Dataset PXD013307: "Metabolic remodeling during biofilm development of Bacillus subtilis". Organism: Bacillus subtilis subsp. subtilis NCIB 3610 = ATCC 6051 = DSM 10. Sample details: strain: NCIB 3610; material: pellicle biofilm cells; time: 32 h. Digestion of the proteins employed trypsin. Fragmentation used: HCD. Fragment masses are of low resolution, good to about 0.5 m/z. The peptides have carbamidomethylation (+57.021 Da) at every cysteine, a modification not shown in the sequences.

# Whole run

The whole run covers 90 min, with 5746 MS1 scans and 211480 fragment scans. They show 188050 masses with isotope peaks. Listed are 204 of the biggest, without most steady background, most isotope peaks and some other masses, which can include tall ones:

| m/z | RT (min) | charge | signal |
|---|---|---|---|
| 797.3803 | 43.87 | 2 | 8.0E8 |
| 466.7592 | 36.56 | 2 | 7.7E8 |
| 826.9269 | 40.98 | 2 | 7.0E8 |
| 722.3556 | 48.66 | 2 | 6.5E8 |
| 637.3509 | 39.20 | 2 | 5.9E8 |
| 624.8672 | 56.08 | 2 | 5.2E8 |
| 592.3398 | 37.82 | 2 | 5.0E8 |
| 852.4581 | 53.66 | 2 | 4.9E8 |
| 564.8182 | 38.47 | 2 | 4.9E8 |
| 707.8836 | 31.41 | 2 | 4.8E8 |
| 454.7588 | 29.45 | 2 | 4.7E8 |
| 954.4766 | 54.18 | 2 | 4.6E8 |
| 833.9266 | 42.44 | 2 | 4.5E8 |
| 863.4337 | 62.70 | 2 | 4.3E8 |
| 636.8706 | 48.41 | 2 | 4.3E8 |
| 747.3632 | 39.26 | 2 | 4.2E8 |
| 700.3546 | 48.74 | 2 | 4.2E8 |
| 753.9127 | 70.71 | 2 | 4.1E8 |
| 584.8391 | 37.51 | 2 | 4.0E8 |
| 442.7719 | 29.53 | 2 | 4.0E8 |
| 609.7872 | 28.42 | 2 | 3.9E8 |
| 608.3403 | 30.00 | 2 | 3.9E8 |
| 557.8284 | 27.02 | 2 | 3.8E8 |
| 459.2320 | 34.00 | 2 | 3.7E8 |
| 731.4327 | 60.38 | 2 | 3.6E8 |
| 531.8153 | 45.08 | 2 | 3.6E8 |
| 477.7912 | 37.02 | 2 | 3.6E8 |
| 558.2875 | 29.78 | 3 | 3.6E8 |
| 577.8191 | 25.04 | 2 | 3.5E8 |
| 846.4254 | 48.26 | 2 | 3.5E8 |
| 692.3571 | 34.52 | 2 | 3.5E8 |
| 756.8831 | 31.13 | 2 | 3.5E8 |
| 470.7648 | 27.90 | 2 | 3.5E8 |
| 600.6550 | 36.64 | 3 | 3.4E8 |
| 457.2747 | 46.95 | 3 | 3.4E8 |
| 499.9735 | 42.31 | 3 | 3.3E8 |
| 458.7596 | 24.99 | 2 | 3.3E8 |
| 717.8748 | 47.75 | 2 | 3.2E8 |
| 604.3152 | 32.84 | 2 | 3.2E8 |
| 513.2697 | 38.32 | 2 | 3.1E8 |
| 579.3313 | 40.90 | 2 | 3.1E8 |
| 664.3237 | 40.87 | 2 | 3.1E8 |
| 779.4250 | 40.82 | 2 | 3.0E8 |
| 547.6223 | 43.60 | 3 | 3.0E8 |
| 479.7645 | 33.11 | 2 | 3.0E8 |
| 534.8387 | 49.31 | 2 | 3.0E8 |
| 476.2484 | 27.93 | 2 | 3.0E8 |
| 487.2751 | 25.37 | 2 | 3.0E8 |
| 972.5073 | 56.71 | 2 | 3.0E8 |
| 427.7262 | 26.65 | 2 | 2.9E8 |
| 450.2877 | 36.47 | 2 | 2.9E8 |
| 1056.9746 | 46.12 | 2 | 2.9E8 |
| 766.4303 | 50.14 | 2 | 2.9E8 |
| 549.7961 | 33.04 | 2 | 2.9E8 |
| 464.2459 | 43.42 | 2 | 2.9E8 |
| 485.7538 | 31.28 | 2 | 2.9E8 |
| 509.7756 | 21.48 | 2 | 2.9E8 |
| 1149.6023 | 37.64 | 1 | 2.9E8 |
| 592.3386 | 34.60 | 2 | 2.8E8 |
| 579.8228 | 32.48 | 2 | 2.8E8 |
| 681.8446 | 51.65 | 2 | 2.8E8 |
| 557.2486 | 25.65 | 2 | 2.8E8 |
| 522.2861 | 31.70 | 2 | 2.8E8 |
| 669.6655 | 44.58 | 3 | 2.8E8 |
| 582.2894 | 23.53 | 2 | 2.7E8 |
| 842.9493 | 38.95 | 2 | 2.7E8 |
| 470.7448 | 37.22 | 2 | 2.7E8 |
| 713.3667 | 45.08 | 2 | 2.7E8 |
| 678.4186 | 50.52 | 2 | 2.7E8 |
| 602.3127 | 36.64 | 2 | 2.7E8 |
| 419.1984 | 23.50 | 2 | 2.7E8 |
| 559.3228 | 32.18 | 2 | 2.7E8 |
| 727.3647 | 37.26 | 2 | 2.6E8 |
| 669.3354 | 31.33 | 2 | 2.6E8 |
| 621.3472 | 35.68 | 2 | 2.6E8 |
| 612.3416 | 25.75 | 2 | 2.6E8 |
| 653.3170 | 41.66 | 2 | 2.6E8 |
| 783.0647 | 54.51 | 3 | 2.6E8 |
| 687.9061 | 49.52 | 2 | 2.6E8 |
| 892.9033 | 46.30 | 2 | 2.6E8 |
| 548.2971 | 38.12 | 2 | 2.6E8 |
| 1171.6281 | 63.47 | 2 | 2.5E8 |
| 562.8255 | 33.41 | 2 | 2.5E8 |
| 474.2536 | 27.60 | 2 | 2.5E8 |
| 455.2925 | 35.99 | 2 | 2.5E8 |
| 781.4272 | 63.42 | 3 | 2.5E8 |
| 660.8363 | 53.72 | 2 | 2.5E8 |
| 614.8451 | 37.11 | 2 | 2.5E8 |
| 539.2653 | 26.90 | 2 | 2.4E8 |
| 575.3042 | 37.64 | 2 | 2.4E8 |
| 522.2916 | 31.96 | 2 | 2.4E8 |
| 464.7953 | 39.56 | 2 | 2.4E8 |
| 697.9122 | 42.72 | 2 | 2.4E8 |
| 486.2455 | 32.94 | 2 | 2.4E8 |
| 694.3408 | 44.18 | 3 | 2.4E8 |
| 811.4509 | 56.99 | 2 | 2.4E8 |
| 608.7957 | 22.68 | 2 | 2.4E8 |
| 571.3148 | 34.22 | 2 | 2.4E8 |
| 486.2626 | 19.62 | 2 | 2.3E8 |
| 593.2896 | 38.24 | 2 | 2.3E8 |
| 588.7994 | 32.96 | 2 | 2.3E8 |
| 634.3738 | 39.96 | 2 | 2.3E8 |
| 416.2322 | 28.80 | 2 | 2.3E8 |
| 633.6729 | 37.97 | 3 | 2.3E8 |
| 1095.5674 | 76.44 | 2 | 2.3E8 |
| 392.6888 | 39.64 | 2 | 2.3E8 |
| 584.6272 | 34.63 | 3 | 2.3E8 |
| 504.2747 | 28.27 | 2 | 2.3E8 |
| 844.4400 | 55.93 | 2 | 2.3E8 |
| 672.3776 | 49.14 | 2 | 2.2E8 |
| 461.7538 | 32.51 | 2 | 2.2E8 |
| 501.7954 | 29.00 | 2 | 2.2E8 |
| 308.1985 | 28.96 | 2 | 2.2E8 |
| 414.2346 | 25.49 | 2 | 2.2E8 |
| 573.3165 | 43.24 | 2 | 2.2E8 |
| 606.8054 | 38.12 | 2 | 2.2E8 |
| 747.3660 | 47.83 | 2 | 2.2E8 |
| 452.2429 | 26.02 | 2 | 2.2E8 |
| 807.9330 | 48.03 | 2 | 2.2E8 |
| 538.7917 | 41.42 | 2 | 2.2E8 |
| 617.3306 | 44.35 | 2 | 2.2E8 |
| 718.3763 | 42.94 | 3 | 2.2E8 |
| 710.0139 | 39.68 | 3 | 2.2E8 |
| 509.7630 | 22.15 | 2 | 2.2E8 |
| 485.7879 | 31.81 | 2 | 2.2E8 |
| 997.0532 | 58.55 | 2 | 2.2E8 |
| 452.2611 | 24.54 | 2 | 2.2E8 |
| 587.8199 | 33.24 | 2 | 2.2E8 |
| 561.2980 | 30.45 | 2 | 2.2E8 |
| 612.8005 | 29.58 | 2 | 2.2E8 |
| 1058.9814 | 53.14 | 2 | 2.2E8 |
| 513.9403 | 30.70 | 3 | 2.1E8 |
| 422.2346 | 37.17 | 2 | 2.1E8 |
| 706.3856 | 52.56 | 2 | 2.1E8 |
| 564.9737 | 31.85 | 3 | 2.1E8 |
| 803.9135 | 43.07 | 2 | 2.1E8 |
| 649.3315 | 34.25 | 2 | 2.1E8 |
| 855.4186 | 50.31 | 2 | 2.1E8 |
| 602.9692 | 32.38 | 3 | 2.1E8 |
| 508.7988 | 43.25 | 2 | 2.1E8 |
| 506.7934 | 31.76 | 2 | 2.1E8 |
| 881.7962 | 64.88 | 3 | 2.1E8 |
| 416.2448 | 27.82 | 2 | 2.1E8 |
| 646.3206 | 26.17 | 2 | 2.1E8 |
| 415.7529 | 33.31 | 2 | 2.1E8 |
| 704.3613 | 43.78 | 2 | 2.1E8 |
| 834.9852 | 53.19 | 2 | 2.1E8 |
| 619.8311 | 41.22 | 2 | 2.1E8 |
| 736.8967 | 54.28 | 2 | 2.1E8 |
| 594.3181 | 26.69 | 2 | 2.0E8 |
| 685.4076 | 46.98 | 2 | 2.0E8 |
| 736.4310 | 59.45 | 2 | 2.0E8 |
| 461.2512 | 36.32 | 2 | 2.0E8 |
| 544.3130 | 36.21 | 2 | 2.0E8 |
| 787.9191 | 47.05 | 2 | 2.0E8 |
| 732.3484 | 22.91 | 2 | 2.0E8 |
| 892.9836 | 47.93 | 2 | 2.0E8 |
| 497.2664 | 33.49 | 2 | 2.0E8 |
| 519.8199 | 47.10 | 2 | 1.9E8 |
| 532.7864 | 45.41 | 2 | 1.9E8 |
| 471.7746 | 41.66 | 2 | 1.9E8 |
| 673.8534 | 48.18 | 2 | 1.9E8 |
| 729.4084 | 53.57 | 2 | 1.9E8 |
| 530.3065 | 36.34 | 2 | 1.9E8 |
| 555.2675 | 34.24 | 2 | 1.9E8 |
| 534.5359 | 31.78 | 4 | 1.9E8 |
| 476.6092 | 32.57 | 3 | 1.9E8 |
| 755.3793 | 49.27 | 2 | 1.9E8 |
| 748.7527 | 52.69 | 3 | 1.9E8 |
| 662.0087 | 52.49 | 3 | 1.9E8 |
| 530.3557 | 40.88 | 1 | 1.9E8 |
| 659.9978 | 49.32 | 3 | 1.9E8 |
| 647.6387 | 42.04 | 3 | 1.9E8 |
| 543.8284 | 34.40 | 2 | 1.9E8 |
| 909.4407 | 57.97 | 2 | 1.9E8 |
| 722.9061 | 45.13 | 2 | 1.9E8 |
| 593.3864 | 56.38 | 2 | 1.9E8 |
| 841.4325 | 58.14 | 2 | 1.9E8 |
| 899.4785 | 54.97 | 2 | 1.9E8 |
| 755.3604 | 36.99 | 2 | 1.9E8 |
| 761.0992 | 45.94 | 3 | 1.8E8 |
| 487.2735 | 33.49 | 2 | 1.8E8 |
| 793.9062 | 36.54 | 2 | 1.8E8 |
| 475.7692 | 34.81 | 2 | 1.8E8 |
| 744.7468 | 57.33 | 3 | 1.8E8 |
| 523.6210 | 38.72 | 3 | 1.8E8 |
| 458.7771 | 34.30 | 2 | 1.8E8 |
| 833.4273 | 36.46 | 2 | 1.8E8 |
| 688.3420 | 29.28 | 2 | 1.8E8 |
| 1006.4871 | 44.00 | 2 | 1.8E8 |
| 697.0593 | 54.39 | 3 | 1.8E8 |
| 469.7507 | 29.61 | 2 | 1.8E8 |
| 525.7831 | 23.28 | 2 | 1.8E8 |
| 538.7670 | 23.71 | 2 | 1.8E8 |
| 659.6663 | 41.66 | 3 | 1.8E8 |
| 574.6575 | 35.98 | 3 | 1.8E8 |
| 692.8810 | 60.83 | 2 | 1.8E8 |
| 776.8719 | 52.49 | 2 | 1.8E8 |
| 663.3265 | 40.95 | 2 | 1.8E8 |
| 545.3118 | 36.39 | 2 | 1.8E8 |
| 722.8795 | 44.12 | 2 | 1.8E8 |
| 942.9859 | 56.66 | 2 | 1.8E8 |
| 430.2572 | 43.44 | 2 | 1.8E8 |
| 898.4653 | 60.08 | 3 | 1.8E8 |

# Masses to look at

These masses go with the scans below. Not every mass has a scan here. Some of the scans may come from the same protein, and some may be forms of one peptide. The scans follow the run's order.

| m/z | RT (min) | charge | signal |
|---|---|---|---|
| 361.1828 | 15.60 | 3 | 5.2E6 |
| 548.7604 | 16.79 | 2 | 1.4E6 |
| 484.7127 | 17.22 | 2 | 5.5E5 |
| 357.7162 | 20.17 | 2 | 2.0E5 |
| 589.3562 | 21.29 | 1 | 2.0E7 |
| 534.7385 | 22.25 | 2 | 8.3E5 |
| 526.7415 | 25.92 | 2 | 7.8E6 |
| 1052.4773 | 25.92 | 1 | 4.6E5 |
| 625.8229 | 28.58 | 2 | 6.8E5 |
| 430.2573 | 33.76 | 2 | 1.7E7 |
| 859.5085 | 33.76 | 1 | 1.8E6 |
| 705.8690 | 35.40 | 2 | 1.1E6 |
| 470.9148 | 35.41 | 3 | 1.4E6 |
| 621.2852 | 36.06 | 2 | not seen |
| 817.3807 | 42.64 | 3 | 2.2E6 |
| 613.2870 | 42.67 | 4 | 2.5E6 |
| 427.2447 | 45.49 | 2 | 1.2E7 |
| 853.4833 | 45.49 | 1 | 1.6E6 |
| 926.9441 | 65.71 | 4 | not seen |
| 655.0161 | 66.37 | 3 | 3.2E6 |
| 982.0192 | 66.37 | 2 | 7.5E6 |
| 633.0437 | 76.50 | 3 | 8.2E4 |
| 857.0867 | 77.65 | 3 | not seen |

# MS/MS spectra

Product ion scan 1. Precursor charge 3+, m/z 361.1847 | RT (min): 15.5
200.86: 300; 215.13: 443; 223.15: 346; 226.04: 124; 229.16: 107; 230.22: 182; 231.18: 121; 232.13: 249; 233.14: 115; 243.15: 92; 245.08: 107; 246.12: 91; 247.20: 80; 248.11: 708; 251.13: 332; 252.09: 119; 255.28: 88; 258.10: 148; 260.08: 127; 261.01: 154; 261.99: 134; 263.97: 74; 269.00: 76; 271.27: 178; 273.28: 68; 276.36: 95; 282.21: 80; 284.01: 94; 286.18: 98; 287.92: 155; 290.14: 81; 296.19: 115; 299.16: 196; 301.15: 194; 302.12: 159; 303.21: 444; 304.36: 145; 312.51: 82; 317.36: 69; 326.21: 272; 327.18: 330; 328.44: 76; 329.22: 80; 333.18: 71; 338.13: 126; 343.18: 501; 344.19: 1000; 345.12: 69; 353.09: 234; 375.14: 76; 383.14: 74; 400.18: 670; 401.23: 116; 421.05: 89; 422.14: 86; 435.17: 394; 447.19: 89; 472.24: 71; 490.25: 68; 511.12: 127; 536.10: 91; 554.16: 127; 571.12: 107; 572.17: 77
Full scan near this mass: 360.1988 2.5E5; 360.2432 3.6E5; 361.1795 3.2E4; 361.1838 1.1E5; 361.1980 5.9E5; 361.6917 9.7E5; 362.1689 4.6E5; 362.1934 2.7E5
Call: HISTDQPAGR
Conf.: 0.99
Fragment ions: 200.86 -> y4++ | 223.15 -> a2 | 232.13 -> y2 | 251.13 -> b2 | 303.21 -> y3 | 338.13 -> b3 | 383.14 -> y4-NH3 | 400.18 -> y4 | 401.23 -> y4 isotope | 554.16 -> b5

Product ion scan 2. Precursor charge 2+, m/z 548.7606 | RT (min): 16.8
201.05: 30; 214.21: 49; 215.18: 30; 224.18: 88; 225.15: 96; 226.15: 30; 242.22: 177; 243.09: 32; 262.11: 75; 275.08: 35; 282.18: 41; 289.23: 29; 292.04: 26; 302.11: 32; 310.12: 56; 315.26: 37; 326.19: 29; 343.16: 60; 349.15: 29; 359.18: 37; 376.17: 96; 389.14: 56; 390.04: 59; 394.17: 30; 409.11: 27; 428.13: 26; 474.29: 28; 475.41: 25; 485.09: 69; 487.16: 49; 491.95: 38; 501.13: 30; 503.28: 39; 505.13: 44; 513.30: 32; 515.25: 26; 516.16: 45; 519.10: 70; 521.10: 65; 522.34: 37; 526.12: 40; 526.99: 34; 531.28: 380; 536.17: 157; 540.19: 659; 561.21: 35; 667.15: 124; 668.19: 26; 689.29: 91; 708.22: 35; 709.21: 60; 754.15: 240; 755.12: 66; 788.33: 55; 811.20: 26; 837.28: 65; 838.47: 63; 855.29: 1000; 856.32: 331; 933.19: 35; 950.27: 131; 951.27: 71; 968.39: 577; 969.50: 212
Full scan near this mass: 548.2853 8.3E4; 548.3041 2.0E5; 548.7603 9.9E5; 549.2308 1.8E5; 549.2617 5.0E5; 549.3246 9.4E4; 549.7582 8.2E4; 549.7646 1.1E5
Call: KLTSMCNDK
Conf.: 0.99
Fragment ions: 214.21 -> a2 | 224.18 -> b2-H2O | 225.15 -> b2-NH3 | 242.22 -> b2 | 262.11 -> y2 | 315.26 -> a3 | 326.19 -> b3-NH3 | 343.16 -> b3 | 359.18 -> y3-NH3 | 376.17 -> y3 | 519.10 -> y4-NH3 | 536.17 -> y4 | 540.19 -> precursor-H2O++ | 561.21 -> b5 | 667.15 -> y5 | 668.19 -> y5 isotope | 754.15 -> y6 | 755.12 -> y6 isotope | 837.28 -> y7-H2O | 855.29 -> y7 | 856.32 -> y7 isotope | 950.27 -> b8 | 968.39 -> y8 | 969.50 -> y8 isotope

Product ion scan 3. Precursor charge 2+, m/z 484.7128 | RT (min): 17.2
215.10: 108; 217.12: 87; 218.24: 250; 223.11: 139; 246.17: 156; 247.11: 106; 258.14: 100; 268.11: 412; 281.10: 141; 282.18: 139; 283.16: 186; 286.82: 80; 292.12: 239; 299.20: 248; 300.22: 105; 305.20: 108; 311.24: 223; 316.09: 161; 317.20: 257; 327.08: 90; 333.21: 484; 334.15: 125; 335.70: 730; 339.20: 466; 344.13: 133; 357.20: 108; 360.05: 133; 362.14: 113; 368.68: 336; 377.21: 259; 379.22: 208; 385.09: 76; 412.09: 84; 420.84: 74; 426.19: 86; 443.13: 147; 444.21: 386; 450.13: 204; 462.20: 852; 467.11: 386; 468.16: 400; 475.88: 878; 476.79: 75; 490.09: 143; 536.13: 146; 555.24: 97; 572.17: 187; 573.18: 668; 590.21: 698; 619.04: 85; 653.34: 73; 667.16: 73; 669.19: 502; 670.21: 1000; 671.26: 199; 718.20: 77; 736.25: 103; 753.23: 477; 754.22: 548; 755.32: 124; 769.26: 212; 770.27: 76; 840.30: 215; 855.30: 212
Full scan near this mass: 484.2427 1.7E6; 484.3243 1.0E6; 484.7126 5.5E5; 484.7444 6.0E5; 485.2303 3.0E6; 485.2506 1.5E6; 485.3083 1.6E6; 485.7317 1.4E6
Relative to scan 2, the neutral mass is about 128.10 Da lighter. The peaks in common include scan 2's y4, y5, y6 and y7. Moved by the same mass: that scan's b3 to 215.10 (b2 here).
Call: LTSMCNDK
Conf.: 0.90
Fragment ions: 215.10 -> b2 | 475.88 -> precursor-H2O++ | 536.13 -> y4 | 667.16 -> y5 | 736.25 -> y6-H2O | 754.22 -> y6 | 755.32 -> y6 isotope | 855.30 -> y7

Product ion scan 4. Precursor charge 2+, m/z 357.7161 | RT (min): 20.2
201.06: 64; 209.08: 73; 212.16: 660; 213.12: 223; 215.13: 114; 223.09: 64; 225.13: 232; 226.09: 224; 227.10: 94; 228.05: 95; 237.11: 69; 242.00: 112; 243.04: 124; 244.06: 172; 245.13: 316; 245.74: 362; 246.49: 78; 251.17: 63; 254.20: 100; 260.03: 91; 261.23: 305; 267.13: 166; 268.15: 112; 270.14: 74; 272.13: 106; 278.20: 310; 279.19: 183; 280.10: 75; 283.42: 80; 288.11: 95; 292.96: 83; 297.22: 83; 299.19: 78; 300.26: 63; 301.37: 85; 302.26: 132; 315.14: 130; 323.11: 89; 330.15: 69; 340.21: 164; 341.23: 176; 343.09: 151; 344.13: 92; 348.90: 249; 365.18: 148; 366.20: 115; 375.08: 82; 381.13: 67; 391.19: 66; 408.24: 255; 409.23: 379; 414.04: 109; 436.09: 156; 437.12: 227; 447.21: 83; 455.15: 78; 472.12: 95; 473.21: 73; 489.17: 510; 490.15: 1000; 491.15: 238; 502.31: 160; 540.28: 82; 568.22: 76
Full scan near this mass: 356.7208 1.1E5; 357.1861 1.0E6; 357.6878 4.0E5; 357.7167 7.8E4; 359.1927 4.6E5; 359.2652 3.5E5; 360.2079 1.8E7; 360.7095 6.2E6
Call: not identified

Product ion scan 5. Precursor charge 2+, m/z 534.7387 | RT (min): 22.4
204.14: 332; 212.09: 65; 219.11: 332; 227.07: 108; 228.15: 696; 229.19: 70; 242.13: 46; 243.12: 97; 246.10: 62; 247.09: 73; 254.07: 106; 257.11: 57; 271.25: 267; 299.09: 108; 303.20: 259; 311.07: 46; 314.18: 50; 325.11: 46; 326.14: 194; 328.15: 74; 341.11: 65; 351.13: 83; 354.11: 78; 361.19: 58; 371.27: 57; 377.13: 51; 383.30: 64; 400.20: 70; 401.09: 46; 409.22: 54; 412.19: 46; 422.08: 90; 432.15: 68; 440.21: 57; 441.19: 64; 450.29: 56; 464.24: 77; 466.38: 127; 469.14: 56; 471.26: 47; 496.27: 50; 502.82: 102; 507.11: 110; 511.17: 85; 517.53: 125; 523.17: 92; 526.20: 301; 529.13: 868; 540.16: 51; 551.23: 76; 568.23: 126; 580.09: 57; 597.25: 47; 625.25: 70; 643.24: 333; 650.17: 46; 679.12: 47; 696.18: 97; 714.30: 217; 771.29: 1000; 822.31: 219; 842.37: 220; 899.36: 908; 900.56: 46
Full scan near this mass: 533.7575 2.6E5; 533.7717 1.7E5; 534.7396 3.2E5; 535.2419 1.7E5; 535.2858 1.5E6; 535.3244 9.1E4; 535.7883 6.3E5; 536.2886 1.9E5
Call: M[+15.9949]VGDADSMVK
Conf.: 0.90
Fragment ions: 219.11 -> a2 | 228.15 -> y2-H2O | 246.10 -> y2 | 247.09 -> b2 | 326.14 -> y6++ | 377.13 -> y3 | 464.24 -> y4 | 526.20 -> precursor-H2O++ | 822.31 -> y8

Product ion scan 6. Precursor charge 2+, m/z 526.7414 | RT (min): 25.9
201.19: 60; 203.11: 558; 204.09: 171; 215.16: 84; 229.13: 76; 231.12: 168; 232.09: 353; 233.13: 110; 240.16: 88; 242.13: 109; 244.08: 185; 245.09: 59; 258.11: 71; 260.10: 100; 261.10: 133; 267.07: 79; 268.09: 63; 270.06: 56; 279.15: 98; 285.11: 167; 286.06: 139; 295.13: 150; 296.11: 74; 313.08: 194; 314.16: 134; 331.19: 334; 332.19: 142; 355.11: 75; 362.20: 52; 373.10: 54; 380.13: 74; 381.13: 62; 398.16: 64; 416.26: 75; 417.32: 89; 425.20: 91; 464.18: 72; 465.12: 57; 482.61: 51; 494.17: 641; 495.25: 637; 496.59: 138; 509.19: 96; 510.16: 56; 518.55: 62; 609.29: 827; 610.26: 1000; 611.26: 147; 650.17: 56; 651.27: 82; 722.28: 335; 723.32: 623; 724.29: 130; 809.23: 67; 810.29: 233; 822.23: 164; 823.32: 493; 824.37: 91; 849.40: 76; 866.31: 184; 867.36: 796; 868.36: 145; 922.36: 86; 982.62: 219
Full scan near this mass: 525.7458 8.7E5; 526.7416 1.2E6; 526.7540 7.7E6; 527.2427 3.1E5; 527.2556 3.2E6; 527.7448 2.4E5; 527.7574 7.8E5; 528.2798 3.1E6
Against scan 5, the neutral mass is about 15.99 Da lighter. Recurring here: scan 5's y4 and y8. Moved by the same mass: that scan's b2 to 231.12.
Call: MVGDADSMVK
Conf.: 0.90
Fragment ions: 203.11 -> a2 | 229.13 -> y2-NH3 | 231.12 -> b2 | 260.10 -> a3 | 270.06 -> b3-H2O | 464.18 -> y4 | 650.17 -> y6 | 822.23 -> y8

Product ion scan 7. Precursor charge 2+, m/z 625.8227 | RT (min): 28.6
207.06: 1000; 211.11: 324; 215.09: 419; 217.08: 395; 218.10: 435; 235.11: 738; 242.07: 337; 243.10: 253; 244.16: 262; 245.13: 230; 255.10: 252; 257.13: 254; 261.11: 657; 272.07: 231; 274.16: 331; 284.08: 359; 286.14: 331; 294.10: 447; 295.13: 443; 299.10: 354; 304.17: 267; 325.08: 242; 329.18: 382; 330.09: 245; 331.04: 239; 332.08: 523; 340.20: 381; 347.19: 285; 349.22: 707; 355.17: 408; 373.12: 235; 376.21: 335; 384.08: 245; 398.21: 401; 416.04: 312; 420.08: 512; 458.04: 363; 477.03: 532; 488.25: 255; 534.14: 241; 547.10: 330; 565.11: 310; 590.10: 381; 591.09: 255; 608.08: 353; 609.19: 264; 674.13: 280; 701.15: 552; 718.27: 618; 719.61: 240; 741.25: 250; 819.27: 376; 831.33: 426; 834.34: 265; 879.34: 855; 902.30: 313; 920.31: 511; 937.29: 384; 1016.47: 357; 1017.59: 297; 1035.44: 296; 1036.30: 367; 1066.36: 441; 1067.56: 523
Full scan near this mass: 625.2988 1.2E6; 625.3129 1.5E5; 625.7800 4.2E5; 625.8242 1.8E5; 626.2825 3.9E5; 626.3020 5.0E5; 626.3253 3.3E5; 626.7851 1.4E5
Call: YANAIQITDNK
Conf.: 0.99
Fragment ions: 207.06 -> a2 | 217.08 -> b2-H2O | 235.11 -> b2 | 244.16 -> y2-NH3 | 261.11 -> y2 | 349.22 -> b3 | 376.21 -> y3 | 420.08 -> b4 | 477.03 -> y4 | 590.10 -> y5 | 718.27 -> y6 | 831.33 -> y7 | 902.30 -> y8 | 1016.47 -> y9

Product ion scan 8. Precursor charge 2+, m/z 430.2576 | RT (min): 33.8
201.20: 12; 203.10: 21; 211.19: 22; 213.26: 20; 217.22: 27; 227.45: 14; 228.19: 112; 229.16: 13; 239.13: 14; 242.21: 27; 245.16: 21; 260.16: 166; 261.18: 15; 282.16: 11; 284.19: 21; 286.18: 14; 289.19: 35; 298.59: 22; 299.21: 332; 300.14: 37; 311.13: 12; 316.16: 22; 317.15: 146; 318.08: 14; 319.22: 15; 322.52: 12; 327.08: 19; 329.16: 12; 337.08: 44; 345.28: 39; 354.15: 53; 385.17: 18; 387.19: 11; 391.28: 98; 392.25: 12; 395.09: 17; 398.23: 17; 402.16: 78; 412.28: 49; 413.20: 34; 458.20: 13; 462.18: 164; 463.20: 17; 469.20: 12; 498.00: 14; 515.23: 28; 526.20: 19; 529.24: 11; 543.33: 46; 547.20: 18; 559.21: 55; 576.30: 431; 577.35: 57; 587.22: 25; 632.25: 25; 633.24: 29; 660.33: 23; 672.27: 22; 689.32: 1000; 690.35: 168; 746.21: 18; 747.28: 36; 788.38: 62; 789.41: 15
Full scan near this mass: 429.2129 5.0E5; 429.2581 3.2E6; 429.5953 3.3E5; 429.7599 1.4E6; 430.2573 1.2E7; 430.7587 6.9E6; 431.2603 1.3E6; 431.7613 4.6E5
Call: AVINAMIK
Conf.: 0.99
Fragment ions: 242.21 -> y2-H2O | 260.16 -> y2 | 284.19 -> b3 | 345.28 -> y6++ | 391.28 -> y3 | 392.25 -> y3 isotope | 462.18 -> y4 | 463.20 -> y4 isotope | 559.21 -> y5-NH3 | 576.30 -> y5 | 577.35 -> y5 isotope | 672.27 -> y6-NH3 | 689.32 -> y6 | 690.35 -> y6 isotope | 788.38 -> y7 | 789.41 -> y7 isotope

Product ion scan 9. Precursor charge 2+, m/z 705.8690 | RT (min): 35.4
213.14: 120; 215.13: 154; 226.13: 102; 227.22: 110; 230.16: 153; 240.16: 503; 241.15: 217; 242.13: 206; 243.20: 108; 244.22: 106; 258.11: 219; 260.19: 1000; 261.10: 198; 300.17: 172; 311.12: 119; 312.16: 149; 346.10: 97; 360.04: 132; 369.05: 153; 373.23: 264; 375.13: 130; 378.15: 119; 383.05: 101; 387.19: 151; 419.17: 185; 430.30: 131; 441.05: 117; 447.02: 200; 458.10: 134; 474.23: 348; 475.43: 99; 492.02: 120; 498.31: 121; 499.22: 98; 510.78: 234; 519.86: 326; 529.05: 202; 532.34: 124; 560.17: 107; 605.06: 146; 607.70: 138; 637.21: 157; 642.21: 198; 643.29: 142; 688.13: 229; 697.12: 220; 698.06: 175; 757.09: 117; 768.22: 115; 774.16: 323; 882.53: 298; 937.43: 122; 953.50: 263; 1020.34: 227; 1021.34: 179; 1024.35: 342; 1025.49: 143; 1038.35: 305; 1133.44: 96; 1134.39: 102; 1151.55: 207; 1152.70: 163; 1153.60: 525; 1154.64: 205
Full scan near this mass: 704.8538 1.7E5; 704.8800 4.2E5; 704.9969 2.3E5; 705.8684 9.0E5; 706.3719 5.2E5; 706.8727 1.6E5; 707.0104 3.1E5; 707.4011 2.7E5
Call: KEEAANMYTILK
Conf.: 0.99
Fragment ions: 230.16 -> a2 | 240.16 -> b2-H2O | 258.11 -> b2 | 260.19 -> y2 | 369.05 -> b3-H2O | 373.23 -> y3 | 387.19 -> b3 | 441.05 -> b4-NH3 | 458.10 -> b4 | 474.23 -> y4 | 519.86 -> b9++ | 529.05 -> b5 | 637.21 -> y5 | 697.12 -> precursor-H2O++ | 768.22 -> y6 | 774.16 -> b7 | 882.53 -> y7 | 937.43 -> b8 | 953.50 -> y8 | 1020.34 -> b9-H2O | 1021.34 -> b9-H2O isotope | 1024.35 -> y9 | 1025.49 -> y9 isotope | 1038.35 -> b9 | 1133.44 -> b10-H2O | 1134.39 -> b10-NH3 | 1151.55 -> b10 | 1152.70 -> b10 isotope | 1153.60 -> y10 | 1154.64 -> y10 isotope

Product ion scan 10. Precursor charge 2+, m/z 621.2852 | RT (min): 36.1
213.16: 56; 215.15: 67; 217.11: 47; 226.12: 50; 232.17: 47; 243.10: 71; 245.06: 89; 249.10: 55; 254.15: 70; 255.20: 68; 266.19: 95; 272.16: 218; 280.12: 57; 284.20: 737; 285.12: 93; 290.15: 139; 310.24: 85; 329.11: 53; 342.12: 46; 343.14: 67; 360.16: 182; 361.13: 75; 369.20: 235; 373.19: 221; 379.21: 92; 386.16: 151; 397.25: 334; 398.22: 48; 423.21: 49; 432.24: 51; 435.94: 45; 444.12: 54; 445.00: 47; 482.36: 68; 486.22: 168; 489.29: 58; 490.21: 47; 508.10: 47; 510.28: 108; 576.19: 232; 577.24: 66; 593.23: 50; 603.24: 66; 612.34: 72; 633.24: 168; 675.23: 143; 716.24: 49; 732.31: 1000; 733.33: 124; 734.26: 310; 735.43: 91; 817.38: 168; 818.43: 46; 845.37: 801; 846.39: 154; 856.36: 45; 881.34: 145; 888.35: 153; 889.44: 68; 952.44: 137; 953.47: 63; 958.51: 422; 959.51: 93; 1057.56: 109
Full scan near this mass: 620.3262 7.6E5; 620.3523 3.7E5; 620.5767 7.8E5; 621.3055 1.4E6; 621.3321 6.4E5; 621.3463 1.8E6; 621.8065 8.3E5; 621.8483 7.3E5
Call: none found

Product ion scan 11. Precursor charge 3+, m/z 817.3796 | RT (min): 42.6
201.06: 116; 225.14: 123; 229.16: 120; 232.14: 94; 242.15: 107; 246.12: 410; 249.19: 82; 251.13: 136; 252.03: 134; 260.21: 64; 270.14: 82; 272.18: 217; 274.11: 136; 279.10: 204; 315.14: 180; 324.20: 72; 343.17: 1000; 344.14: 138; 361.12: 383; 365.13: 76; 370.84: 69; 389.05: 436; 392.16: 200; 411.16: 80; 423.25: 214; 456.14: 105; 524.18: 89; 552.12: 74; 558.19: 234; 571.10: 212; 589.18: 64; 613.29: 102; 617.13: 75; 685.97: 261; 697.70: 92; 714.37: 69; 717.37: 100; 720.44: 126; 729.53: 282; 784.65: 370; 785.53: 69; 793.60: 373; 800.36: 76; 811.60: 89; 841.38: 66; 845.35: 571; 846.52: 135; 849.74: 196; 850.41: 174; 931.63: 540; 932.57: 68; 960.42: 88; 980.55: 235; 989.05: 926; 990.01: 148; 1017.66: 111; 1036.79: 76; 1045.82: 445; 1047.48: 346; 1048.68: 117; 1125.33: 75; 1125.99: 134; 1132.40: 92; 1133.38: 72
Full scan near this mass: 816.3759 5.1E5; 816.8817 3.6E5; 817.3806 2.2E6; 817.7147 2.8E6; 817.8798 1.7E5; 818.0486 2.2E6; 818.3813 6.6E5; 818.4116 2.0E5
Call: EACLDYIQSHWSDMRPNSLK
Conf.: 0.99
Fragment ions: 201.06 -> b2 | 242.15 -> y2-H2O | 260.21 -> y2 | 343.17 -> b3-H2O | 361.12 -> b3 | 423.25 -> y7++ | 456.14 -> b4-H2O | 524.18 -> y9++ | 558.19 -> y5 | 571.10 -> b5-H2O | 589.18 -> b5 | 617.13 -> y10++ | 685.97 -> y11++ | 714.37 -> y6 | 720.44 -> y12-H2O++ | 729.53 -> y12++ | 793.60 -> y13++ | 811.60 -> precursor-H2O+++ | 845.35 -> y7 | 846.52 -> y7 isotope | 849.74 -> y14++ | 931.63 -> y15++ | 960.42 -> y8 | 989.05 -> y16++ | 1045.82 -> y17++ | 1047.48 -> y9 | 1048.68 -> y9 isotope | 1125.99 -> y18++

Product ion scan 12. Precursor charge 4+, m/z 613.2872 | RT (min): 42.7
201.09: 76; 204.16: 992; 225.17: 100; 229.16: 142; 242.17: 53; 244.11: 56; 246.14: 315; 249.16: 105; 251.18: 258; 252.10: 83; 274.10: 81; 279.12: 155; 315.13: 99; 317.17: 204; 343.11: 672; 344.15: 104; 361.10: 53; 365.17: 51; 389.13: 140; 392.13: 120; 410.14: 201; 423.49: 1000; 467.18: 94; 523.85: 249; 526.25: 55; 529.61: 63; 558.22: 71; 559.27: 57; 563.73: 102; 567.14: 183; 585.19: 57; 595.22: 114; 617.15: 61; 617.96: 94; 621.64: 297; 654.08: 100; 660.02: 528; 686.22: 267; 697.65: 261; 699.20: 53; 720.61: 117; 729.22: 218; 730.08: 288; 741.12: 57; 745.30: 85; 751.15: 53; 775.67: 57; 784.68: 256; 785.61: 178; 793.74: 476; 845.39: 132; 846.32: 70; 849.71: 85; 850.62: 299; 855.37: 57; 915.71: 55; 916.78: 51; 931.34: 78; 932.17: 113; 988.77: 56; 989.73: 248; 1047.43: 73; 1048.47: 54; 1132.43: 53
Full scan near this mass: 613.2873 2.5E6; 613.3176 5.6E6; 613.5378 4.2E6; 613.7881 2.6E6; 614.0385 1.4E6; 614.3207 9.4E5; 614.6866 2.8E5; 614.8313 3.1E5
Same neutral mass as scan 11, at another charge and at about the same time. The peaks in common include that scan's y5, y7, y7++, y9, y11++, y12++, y13++ and y15++.
Call: EACLDYIQSHWSDMRPNSLK
Conf.: 0.99
Fragment ions: 201.09 -> b2 | 242.17 -> y2-H2O | 343.11 -> b3-H2O | 361.10 -> b3 | 423.49 -> y7++ | 558.22 -> y5 | 567.14 -> y14+++ | 621.64 -> y15+++ | 660.02 -> y16+++ | 686.22 -> y11++ | 729.22 -> y12++ | 793.74 -> y13++ | 845.39 -> y7 | 846.32 -> y7 isotope | 931.34 -> y15++ | 1047.43 -> y9 | 1048.47 -> y9 isotope

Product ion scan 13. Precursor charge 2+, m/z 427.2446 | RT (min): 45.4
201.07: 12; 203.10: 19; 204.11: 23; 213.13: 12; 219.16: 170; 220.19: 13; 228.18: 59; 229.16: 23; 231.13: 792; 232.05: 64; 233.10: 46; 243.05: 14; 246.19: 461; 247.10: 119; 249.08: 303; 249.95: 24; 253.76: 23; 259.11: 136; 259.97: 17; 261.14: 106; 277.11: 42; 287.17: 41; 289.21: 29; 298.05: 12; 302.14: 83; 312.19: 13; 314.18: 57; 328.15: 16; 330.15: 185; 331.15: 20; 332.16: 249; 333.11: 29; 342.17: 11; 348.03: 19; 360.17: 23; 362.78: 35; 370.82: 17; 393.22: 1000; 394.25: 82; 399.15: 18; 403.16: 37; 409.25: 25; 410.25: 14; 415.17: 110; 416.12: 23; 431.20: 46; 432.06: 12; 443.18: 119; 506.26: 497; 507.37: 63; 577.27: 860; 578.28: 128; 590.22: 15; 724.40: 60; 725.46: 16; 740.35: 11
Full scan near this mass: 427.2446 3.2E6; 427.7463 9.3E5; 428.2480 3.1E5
Call: EFALFVK
Conf.: 0.90
Fragment ions: 228.18 -> y2-H2O | 246.19 -> y2 | 249.08 -> a2 | 253.76 -> y4++ | 259.11 -> b2-H2O | 277.11 -> b2 | 289.21 -> y5++ | 330.15 -> b3-H2O | 362.78 -> y6++ | 393.22 -> y3 | 394.25 -> y3 isotope | 443.18 -> b4-H2O | 506.26 -> y4 | 507.37 -> y4 isotope | 577.27 -> y5 | 578.28 -> y5 isotope | 724.40 -> y6 | 725.46 -> y6 isotope

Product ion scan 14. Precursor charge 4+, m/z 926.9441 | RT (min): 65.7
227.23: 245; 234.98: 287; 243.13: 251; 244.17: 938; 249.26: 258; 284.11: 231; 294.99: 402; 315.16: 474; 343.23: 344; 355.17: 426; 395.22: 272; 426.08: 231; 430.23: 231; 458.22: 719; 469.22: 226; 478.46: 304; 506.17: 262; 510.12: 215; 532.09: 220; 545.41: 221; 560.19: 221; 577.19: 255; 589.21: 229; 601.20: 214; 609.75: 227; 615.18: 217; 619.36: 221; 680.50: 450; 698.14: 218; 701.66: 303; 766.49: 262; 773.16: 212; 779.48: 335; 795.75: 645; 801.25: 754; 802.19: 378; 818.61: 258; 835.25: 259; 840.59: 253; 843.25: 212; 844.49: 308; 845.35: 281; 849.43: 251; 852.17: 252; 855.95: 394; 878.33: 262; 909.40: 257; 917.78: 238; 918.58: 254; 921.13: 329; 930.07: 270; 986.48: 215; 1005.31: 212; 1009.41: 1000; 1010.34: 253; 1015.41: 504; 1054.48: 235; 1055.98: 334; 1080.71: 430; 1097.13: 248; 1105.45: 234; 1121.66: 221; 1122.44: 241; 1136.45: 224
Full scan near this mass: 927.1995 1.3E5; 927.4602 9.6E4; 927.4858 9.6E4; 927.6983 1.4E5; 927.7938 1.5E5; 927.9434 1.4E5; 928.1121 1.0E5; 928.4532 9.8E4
Call: GADVYVTGDLYFHVAHDAMMLGLNVVDPGHYAEK
Conf.: 0.90
Fragment ions: 244.17 -> b3 | 343.23 -> b4 | 506.17 -> b5 | 510.12 -> y4 | 801.25 -> y7 | 802.19 -> y7 isotope | 878.33 -> b9 | 1015.41 -> y9 | 1121.66 -> y30+++ | 1136.45 -> b11-H2O

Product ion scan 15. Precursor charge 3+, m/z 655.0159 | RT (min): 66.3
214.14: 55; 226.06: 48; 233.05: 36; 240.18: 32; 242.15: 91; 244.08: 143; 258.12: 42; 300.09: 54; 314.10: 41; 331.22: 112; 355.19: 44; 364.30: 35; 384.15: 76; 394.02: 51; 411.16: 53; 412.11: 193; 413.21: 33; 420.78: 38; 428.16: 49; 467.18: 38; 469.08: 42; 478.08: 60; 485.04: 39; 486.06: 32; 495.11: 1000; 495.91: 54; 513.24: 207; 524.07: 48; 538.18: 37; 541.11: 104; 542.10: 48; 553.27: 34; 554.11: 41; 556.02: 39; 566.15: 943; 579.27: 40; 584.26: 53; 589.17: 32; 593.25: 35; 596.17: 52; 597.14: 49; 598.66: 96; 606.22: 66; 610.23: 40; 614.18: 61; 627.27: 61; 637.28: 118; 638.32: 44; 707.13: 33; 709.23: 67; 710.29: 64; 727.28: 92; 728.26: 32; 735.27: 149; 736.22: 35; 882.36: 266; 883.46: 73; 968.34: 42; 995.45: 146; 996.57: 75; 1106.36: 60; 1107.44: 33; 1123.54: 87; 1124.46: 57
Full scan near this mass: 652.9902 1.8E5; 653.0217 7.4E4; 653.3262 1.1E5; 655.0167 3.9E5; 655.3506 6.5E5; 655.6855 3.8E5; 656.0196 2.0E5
Call: SVNGQQIIQLFEQFSPK
Conf.: 0.99
Fragment ions: 226.06 -> y2-H2O | 244.08 -> y2 | 314.10 -> y3-NH3 | 331.22 -> y3 | 412.11 -> b8-H2O++ or b8-NH3++ | 420.78 -> b8++ | 469.08 -> b5-NH3 | 541.11 -> b10++ | 596.17 -> b6-H2O | 606.22 -> y5 | 614.18 -> b6 | 727.28 -> b7 | 728.26 -> b7 isotope | 735.27 -> y6 | 736.22 -> y6 isotope | 882.36 -> y7 | 883.46 -> y7 isotope | 968.34 -> b9 | 995.45 -> y8 | 996.57 -> y8 isotope | 1123.54 -> y9 | 1124.46 -> y9 isotope

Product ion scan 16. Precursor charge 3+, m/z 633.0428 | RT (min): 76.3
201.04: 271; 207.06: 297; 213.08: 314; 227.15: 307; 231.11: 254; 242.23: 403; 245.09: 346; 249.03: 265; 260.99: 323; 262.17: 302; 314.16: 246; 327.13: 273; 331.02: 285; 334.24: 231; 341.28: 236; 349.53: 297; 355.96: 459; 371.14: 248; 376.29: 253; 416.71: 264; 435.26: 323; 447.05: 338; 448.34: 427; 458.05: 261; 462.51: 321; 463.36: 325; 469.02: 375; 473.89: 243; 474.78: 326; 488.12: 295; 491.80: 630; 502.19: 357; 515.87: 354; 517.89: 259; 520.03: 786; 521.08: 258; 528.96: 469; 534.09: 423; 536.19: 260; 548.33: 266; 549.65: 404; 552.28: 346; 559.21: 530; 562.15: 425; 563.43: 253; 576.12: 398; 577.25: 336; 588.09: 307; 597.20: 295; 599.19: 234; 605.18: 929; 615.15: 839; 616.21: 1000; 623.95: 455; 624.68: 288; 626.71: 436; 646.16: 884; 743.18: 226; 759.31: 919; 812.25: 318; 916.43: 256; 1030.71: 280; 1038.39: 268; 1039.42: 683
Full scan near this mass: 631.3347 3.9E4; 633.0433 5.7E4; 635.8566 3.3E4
Call: none found

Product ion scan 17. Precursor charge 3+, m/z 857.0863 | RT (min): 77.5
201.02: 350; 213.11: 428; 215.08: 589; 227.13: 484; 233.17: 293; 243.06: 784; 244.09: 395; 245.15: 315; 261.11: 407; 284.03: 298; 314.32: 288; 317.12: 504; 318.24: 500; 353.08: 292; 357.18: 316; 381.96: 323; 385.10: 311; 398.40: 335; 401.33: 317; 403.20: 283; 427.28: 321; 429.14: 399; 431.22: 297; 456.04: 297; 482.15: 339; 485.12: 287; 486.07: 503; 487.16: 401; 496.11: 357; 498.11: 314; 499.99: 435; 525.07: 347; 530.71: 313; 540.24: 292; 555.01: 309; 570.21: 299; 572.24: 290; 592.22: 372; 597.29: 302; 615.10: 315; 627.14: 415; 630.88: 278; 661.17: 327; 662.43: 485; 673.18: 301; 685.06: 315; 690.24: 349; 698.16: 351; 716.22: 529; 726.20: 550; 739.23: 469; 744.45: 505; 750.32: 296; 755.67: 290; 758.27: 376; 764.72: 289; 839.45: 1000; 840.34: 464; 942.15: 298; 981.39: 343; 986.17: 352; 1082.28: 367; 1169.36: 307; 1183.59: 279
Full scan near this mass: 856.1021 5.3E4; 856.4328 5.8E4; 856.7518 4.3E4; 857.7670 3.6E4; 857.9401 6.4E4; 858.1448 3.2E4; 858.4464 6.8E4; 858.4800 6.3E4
Call: NNNNIGIDLIGYEGTADKNDYVR with an M+1 precursor
Conf.: 0.35
Fragment ions: 201.02 -> a2 | 314.32 -> b6++ | 572.24 -> y15+++ | 627.14 -> b6 | 716.22 -> y12++ or b13++ | 744.45 -> y13++ or b14++

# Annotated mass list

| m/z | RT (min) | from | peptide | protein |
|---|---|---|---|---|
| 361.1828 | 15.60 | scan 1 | HISTDQPAGR | yqfO |
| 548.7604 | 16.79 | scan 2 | KLTSMCNDK | yqfO |
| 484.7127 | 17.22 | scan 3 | LTSMCNDK | yqfO |
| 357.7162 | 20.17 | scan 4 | no label | - |
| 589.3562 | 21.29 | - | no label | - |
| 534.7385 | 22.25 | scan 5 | M[+15.9949]VGDADSMVK | yqfO |
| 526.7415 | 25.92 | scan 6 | MVGDADSMVK | yqfO |
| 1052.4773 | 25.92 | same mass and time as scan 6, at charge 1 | MVGDADSMVK | yqfO |
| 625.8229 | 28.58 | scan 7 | YANAIQITDNK | ywoF |
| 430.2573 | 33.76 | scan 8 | AVINAMIK | yqfO |
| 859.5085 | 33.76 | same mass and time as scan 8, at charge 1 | AVINAMIK | yqfO |
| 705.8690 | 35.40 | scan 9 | KEEAANMYTILK | rqcP |
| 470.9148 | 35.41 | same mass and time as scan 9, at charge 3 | KEEAANMYTILK | rqcP |
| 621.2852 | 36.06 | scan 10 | no label | - |
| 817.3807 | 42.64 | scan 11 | EACLDYIQSHWSDMRPNSLK | ybdZ |
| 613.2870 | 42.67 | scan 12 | EACLDYIQSHWSDMRPNSLK | ybdZ |
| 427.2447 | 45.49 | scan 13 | EFALFVK | yqfO |
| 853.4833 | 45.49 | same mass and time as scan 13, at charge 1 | EFALFVK | yqfO |
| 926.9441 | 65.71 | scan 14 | GADVYVTGDLYFHVAHDAMMLGLNVVDPGHYAEK | yqfO |
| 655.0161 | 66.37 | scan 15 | SVNGQQIIQLFEQFSPK | yqfO |
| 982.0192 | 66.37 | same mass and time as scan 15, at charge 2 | SVNGQQIIQLFEQFSPK | yqfO |
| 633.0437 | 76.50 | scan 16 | no label | - |
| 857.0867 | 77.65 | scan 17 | NNNNIGIDLIGYEGTADKNDYVR with an M+1 precursor (only a guess) | ywoF, if the peptide is right |

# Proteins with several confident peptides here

- Scans 1, 2, 3, 5, 6, 8, 13, 14 and 15: 8 peptides of GTP cyclohydrolase 1 type 2 homolog (yqfO, P54472). These scans cover residues 4-20, 78-87, 215-222, 259-265, 275-284, 304-337 and 346-354 of its 373 residues.